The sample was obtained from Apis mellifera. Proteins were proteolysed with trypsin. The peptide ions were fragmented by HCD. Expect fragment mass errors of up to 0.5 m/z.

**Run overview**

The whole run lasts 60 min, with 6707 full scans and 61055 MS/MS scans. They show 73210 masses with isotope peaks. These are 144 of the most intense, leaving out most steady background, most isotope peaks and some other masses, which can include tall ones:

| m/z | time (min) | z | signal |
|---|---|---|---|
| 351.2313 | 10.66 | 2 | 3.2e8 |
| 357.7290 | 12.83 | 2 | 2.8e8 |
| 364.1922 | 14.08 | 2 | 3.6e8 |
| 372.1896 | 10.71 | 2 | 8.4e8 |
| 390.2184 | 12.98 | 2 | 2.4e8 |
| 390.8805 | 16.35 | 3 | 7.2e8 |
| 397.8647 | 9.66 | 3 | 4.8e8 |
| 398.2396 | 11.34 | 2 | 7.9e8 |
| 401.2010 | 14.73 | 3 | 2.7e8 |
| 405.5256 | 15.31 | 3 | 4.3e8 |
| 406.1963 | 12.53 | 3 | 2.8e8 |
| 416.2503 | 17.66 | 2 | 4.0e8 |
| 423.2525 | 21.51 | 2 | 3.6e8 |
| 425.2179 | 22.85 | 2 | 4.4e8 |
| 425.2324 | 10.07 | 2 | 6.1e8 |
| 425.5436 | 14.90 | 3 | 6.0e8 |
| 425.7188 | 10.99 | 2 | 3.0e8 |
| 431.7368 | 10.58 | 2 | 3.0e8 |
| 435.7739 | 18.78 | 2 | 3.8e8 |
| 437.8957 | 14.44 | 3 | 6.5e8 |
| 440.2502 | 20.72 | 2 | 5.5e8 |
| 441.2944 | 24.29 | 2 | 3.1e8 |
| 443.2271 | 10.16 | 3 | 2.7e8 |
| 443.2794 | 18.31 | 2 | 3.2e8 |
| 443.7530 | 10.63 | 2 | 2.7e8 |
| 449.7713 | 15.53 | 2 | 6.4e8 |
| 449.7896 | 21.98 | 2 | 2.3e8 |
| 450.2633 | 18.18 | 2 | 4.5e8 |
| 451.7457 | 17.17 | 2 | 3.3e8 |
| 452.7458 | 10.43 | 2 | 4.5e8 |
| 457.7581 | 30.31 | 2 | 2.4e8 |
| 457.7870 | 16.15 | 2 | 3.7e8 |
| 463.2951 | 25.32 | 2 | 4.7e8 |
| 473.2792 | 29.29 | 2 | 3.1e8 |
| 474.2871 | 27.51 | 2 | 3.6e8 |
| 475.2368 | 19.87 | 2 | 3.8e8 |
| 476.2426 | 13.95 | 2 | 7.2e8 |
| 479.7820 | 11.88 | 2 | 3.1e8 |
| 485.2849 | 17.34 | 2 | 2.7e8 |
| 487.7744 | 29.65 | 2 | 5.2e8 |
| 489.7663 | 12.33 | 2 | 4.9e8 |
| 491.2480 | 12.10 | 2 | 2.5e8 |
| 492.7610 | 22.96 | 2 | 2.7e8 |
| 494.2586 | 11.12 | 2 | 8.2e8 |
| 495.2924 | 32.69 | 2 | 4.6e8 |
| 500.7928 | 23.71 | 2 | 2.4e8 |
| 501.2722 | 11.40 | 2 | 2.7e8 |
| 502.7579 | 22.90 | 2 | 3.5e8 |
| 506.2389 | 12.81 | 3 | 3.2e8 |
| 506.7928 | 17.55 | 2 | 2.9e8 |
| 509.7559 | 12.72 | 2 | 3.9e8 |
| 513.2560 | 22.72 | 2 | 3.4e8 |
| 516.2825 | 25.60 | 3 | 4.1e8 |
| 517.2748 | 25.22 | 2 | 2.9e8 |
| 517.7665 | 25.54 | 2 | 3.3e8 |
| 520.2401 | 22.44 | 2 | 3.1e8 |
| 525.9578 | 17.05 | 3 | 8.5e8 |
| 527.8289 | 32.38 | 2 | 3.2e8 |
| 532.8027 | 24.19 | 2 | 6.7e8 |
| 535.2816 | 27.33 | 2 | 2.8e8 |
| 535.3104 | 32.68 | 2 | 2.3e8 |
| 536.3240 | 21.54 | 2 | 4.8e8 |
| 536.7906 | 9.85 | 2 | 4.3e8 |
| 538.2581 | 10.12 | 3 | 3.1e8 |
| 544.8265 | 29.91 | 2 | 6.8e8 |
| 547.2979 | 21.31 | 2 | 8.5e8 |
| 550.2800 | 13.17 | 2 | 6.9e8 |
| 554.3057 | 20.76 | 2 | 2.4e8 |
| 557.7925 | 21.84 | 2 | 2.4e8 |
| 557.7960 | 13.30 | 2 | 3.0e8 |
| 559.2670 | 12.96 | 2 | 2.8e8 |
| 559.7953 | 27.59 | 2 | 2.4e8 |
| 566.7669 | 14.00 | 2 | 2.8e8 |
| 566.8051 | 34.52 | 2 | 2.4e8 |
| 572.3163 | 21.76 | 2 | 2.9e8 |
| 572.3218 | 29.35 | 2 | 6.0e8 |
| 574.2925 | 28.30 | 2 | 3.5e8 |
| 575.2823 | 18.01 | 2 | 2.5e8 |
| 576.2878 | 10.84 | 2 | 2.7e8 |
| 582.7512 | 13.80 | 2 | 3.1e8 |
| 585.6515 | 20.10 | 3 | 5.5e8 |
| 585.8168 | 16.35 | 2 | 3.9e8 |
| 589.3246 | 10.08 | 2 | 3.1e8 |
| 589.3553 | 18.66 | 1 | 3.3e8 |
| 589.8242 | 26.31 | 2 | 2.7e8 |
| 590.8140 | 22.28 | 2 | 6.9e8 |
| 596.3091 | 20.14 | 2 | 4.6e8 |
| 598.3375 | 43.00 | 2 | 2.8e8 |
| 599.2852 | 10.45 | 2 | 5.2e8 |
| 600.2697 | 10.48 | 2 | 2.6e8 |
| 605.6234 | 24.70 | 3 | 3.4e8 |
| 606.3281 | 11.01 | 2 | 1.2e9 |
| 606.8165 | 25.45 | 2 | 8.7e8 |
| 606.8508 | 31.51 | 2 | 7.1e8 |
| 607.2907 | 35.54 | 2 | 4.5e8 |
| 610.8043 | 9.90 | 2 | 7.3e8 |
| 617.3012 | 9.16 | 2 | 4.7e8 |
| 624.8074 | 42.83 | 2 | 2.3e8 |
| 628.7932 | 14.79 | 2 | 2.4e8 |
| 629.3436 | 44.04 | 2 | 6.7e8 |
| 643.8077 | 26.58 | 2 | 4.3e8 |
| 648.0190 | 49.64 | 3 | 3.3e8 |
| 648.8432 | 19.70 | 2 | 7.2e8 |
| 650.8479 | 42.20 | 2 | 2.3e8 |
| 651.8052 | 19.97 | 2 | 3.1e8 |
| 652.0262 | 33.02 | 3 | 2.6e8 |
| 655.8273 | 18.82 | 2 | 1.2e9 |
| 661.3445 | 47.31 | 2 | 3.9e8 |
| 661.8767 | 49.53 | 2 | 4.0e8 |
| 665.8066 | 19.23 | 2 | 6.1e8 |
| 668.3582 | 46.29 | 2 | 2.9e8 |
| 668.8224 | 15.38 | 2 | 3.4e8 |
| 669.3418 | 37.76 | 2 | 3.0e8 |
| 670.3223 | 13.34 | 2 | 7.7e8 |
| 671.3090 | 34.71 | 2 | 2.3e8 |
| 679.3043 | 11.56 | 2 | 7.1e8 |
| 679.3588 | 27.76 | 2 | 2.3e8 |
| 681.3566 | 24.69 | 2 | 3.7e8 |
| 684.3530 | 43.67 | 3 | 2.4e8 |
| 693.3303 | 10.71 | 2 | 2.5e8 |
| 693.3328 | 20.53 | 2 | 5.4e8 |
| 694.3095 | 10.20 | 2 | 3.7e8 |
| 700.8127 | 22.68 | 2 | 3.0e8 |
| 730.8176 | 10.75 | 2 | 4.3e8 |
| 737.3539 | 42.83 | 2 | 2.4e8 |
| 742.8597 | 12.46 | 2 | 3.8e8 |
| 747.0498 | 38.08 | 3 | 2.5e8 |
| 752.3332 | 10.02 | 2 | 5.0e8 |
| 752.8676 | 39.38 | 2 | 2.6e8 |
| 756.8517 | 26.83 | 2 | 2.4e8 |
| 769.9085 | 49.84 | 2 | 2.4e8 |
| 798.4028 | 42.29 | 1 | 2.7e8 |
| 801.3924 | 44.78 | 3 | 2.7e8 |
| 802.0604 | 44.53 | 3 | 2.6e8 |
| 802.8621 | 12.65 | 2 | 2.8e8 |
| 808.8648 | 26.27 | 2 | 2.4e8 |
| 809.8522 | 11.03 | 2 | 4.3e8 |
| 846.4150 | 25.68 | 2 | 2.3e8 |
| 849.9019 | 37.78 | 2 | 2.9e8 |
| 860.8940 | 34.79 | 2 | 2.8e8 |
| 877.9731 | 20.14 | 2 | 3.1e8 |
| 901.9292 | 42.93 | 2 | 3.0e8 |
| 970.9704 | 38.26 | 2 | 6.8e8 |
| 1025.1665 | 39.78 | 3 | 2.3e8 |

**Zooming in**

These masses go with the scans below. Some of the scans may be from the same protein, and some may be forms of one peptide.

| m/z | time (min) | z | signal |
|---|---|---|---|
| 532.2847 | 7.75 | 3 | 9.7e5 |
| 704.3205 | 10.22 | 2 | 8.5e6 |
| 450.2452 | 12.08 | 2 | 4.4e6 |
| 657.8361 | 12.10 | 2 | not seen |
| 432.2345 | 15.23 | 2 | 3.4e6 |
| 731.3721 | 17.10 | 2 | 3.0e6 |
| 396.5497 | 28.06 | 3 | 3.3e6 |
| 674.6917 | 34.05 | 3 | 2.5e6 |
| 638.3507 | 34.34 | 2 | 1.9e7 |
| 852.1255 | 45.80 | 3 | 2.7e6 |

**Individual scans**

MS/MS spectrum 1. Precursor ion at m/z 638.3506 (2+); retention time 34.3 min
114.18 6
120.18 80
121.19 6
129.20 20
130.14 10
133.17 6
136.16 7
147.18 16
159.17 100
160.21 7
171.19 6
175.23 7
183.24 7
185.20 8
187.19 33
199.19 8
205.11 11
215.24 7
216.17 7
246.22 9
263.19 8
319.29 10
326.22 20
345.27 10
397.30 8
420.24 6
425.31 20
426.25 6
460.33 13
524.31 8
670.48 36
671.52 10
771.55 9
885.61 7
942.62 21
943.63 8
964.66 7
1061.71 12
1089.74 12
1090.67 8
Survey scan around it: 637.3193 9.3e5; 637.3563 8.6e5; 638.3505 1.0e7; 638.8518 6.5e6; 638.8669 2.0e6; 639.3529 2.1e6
Fragment matches: y1 +K at 147.18; y2 +V at 246.22; y3 +V at 345.27; y4 +D at 460.33; y6 +PI at 670.48; y7 +T at 771.55; y8 +N at 885.61; y9 +G at 942.62; y10 +F at 1089.74; b2 +SV at 187.19; y1-H2O at 129.20; a2 at 159.17; Imm-F at 120.18; y6 M+1 at 671.52; y9 M+1 at 943.63; y10 M+1 at 1090.67
Peptide call: SVFGNTPIDVVK - very strong
Protein: Citrate transport protein (412678, A0A7M7R7S9)

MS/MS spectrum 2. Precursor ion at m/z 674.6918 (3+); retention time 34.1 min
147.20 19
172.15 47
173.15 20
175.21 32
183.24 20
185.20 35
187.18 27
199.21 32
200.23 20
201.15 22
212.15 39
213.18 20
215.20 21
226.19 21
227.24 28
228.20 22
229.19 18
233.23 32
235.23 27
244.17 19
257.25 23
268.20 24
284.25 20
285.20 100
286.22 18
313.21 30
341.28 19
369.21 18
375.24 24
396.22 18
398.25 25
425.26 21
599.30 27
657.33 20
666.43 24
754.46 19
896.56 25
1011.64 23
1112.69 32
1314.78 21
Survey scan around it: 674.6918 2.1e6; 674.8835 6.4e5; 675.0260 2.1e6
Fragment matches: y1 +R at 175.21; y3 +HI at 425.26; y5 +LQ at 666.43; y7 +TE at 896.56; y9 +TD at 1112.69; y11 +TT at 1314.78; b2 +NG at 172.15; b3 +L at 285.20; y13-H2O++ at 754.46; b3-NH3 at 268.20; a3 at 257.25; b4 or y6++ at 398.25; y8 or b10 at 1011.64
Peptide call: NGLLVPNTTTDTELQHIR - very strong
Protein: Eukaryotic translation initiation factor 6 (408573, A0A7M7R4N6)

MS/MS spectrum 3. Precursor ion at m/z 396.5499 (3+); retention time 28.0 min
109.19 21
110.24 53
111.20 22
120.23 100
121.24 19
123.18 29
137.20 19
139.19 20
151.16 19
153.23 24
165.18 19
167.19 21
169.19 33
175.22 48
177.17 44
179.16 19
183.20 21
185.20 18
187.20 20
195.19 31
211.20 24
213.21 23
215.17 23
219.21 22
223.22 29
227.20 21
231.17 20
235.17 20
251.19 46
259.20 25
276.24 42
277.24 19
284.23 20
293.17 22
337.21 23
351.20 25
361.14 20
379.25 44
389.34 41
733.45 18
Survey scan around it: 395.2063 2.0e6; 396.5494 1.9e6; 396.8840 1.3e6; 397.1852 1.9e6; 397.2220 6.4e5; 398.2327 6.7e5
Fragment matches: y1 +R at 175.22; y2 +T at 276.24; y3 +I at 389.34; y3++ at 195.19; y7 at 733.45; y2-NH3 at 259.20; b2-H2O at 187.20; a2 at 177.17; Imm-H at 110.24; Imm-F at 120.23
Peptide call: GFLHGVGMITR - strong
Protein: Citrate transport protein (412678, A0A7M7R7S9)

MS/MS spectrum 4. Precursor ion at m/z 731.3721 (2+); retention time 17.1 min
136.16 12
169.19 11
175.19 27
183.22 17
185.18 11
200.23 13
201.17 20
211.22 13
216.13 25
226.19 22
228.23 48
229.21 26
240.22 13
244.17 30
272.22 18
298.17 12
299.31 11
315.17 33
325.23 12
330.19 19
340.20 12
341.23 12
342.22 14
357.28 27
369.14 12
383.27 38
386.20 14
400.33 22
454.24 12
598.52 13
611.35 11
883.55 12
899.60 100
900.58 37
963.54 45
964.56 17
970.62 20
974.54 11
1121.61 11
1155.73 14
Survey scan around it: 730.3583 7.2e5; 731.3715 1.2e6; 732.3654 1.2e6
Fragment matches: y1 +R at 175.19; y5 at 611.35; y9 at 963.54; b2 +LN at 228.23; b3 +E at 357.28; b2-NH3 at 211.22; b3-NH3 at 340.20; a2 at 200.23; a4 at 400.33; y9 M+1 at 964.56
Peptide call: LNEAAPAAITSTM(+15.99)R - strong
Protein: Eukaryotic translation initiation factor 6 (408573, A0A7M7R4N6)

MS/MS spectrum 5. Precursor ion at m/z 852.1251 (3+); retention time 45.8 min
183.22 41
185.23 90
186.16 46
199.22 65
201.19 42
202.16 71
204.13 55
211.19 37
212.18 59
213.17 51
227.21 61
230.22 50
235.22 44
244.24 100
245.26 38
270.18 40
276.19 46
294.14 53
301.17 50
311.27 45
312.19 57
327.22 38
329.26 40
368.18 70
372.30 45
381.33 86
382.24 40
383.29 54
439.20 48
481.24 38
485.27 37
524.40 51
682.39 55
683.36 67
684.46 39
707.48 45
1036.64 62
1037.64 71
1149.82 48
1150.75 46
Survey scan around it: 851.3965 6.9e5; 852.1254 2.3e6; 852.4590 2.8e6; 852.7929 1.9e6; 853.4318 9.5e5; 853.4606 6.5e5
Fragment matches: y2 +PK at 244.24; y3 +H at 381.33; y7 at 707.48; y10 +SNQ at 1036.64; y11 +L at 1149.82; b2 +QT at 230.22; b3 +V at 329.26; b2-H2O at 212.18; b3-H2O at 311.27; b7-H2O at 682.39; a2 at 202.16
Peptide call: QTVASNVLVGSYSVLSNQGGLVHPK - strong
Protein: Eukaryotic translation initiation factor 6 (408573, A0A7M7R4N6)

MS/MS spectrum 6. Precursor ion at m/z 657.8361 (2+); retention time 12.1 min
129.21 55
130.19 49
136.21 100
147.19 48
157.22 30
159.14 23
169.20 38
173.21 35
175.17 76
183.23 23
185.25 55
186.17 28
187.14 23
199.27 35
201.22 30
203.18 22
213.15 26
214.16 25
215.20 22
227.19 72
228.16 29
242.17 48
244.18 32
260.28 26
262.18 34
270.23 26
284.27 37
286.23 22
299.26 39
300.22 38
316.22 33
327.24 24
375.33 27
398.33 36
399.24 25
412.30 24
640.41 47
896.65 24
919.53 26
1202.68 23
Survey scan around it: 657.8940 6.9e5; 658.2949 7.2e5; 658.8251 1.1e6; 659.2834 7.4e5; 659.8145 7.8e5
Fragment matches: y6++ at 398.33; y7 +T at 896.65; b2 +TT at 203.18; y1-H2O at 157.22; y2-H2O at 270.23; b3-H2O at 286.23; y1 or a2 at 175.17
Peptide call: TTTDTELQHIR - moderate; QDSATRTRHSR - very weak
Protein: Eukaryotic translation initiation factor 6 (408573, A0A7M7R4N6), if the peptide is right

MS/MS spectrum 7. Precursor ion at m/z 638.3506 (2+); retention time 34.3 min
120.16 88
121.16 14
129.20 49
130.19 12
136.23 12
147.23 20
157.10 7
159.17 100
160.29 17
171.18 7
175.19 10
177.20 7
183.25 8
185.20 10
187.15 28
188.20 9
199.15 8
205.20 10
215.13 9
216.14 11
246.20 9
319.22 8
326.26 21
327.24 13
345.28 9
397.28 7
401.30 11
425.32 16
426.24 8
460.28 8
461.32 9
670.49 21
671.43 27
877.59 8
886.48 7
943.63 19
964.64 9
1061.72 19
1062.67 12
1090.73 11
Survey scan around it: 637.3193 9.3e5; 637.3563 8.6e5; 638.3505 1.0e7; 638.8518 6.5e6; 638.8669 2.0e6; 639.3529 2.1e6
The same precursor as scan 1 and at about the same time. The peaks in common include scan 1's b2, y1, y2, y3, y4 and y6.
Fragment matches: y1 +K at 147.23; y2 +V at 246.20; y3 +V at 345.28; y4 +D at 460.28; y6 +PI at 670.49; b2 +SV at 187.15; y1-H2O at 129.20; a2 at 159.17; Imm-F at 120.16
Peptide call: SVFGNTPIDVVK - very strong
Protein: Citrate transport protein (412678, A0A7M7R7S9)

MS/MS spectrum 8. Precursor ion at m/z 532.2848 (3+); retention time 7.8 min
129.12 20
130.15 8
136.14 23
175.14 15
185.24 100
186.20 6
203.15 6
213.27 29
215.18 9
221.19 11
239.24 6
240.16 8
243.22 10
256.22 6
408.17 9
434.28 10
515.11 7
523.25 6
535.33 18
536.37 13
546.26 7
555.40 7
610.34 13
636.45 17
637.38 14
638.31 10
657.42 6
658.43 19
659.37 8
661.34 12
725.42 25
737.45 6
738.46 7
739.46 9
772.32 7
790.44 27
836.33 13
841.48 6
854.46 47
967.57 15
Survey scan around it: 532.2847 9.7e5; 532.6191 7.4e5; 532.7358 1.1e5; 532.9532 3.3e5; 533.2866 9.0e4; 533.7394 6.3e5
Fragment matches: y1 +R at 175.14; y4 +TTG at 434.28; y5 +T at 535.33; y6 +T at 636.45; y7 +T at 737.45; b2 +VR at 256.22; b5 +PTT at 555.40; y2-NH3 at 215.18; y13-H2O++ at 661.34; b2-NH3 at 239.24; b8-NH3 at 841.48; b7-H2O or y14-H2O++ at 739.46
Peptide call: VRPTTTTTTTTTTGR - very strong
Protein: Uncharacterized protein LOC411253 isoform X1 (LOC411253, A0A7M7M4P5)

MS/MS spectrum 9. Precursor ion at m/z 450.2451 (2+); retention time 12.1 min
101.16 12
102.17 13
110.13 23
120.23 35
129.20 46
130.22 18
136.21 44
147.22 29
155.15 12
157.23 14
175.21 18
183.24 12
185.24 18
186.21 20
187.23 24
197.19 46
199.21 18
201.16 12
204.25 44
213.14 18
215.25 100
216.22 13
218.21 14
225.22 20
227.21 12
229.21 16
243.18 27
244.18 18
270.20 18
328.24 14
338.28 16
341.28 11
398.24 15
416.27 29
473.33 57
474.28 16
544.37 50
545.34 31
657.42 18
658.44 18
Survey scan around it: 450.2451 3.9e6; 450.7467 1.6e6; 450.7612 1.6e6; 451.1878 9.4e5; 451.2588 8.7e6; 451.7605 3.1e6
Fragment matches: y1 +K at 147.22; y2 +G at 204.25; y4 +PD at 416.27; y5 +G at 473.33; y6 +A at 544.37; y7 +L at 657.42; b2 +EL at 243.18; y1-H2O at 129.20; y2-H2O at 186.21; y2-NH3 at 187.23; b2-H2O at 225.22; b3-H2O at 338.28; a1 at 102.17; a2 at 215.25; a3 at 328.24; y5 M+1 at 474.28
Peptide call: ELLAGPDGK - very strong
Protein: Citrate transport protein (412678, A0A7M7R7S9)

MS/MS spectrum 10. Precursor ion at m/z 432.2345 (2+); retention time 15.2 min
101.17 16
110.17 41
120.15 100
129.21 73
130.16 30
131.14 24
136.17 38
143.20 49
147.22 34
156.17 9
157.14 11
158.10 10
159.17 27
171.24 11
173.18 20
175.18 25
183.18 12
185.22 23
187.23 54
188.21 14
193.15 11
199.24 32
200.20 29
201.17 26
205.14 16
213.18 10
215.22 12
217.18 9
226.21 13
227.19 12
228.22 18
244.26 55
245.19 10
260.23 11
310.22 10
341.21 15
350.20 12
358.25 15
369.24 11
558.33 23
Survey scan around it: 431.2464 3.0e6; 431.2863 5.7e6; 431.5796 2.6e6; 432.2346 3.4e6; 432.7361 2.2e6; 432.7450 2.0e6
Fragment matches: y1 +K at 147.22; y2 +P at 244.26; y3 +N at 358.25; y5 +SI at 558.33; b2 +TG at 159.17; y1-H2O at 129.21; y2-H2O at 226.21; y3-NH3 at 341.21; Imm-F at 120.15
Peptide call: TGFSINPK - very strong
Protein: Uncharacterized protein LOC411253 isoform X1 (LOC411253, A0A7M7M4P5)

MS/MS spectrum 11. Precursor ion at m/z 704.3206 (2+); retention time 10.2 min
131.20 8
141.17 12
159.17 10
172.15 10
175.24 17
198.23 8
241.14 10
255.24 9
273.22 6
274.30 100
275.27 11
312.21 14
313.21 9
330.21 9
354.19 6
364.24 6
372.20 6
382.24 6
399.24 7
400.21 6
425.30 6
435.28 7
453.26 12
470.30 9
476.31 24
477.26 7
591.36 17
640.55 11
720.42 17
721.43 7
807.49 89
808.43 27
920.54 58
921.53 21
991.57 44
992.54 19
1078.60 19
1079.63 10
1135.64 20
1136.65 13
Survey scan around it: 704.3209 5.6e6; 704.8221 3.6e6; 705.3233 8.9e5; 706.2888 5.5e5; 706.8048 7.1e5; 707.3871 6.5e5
Fragment matches: y1 +R at 175.24; y2 +V at 274.30; y4 +SD at 476.31; y5 +D at 591.36; y6 +E at 720.42; y7 +S at 807.49; y8 +L at 920.54; y9 +A at 991.57; y10 +S at 1078.60; y11 +G at 1135.64; b2 +GT at 159.17; b3 +N at 273.22; b4 +G at 330.21; y3-NH3 at 372.20; b2-H2O at 141.17; b3-H2O at 255.24; b4-H2O at 312.21; b5-H2O at 399.24; b6-H2O at 470.30; a2 at 131.20; y4 M+1 at 477.26; y6 M+1 at 721.43; y7 M+1 at 808.43; y8 M+1 at 921.53; y9 M+1 at 992.54; y10 M+1 at 1079.63; y11 M+1 at 1136.65
Peptide call: GTNGSALSEDSDVR - very strong
Protein: Uncharacterized protein LOC411253 isoform X1 (LOC411253, A0A7M7M4P5)

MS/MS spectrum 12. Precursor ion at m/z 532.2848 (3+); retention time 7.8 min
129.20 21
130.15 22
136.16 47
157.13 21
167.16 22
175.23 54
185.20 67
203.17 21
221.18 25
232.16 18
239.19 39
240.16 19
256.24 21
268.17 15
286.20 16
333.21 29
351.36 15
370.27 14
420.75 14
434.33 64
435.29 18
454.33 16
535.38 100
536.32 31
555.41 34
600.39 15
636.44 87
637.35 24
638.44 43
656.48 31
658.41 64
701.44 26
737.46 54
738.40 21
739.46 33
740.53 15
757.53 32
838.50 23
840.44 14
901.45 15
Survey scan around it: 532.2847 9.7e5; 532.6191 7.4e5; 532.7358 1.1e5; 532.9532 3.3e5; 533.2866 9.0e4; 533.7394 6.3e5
Same precursor as scan 8 and at about the same time. The peaks in common include scan 8's b2, b5, y1, y4, y5, y6 and y7.
Fragment matches: y1 +R at 175.23; y2 +G at 232.16; y3 +T at 333.21; y3++ at 167.16; y4 +T at 434.33; y5 +T at 535.38; y5++ at 268.17; y6 +T at 636.44; y7 +T at 737.46; y8 +T at 838.50; b2 +VR at 256.24; b4 +PT at 454.33; b5 +T at 555.41; b6 +T at 656.48; b7 +T at 757.53; y1-H2O at 157.13; b2-NH3 at 239.19; b6-H2O at 638.44; b7-H2O++ at 370.27; b7-H2O or y14-H2O++ at 739.46; y4 M+1 at 435.29; y5 M+1 at 536.32; y6 M+1 at 637.35; y7 M+1 at 738.40
Peptide call: VRPTTTTTTTTTTGR - very strong
Protein: Uncharacterized protein LOC411253 isoform X1 (LOC411253, A0A7M7M4P5)

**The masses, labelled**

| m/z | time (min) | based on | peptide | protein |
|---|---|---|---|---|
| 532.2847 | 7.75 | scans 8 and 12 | VRPTTTTTTTTTTGR | Uncharacterized protein LOC411253 isoform X1 (A0A7M7M4P5) |
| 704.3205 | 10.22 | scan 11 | GTNGSALSEDSDVR | Uncharacterized protein LOC411253 isoform X1 (A0A7M7M4P5) |
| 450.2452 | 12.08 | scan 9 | ELLAGPDGK | Citrate transport protein (A0A7M7R7S9) |
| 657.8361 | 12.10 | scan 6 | TTTDTELQHIR (uncertain) | Eukaryotic translation initiation factor 6 (A0A7M7R4N6), if the peptide is right |
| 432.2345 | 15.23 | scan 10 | TGFSINPK | Uncharacterized protein LOC411253 isoform X1 (A0A7M7M4P5) |
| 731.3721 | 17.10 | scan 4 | LNEAAPAAITSTM(+15.99)R | Eukaryotic translation initiation factor 6 (A0A7M7R4N6) |
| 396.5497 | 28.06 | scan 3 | GFLHGVGMITR | Citrate transport protein (A0A7M7R7S9) |
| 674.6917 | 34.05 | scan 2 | NGLLVPNTTTDTELQHIR | Eukaryotic translation initiation factor 6 (A0A7M7R4N6) |
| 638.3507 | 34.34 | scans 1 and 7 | SVFGNTPIDVVK | Citrate transport protein (A0A7M7R7S9) |
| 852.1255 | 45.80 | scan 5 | QTVASNVLVGSYSVLSNQGGLVHPK | Eukaryotic translation initiation factor 6 (A0A7M7R4N6) |

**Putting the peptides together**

- Scans 1, 3, 7 and 9: 3 peptides of Citrate transport protein (412678, A0A7M7R7S9). These scans cover residues 130-138, 183-193 and 254-265 of its 329 residues.
- Scans 2, 4 and 5: 3 peptides of Eukaryotic translation initiation factor 6 (408573, A0A7M7R4N6). These scans cover residues 68-85, 140-164 and 224-237 of its 245 residues. Scan 6 may belong here too.
- Scans 8, 10, 11 and 12: 3 peptides of Uncharacterized protein LOC411253 isoform X1 (LOC411253, A0A7M7M4P5). These scans cover residues 423-430, 514-528 and 589-602 of its 626 residues.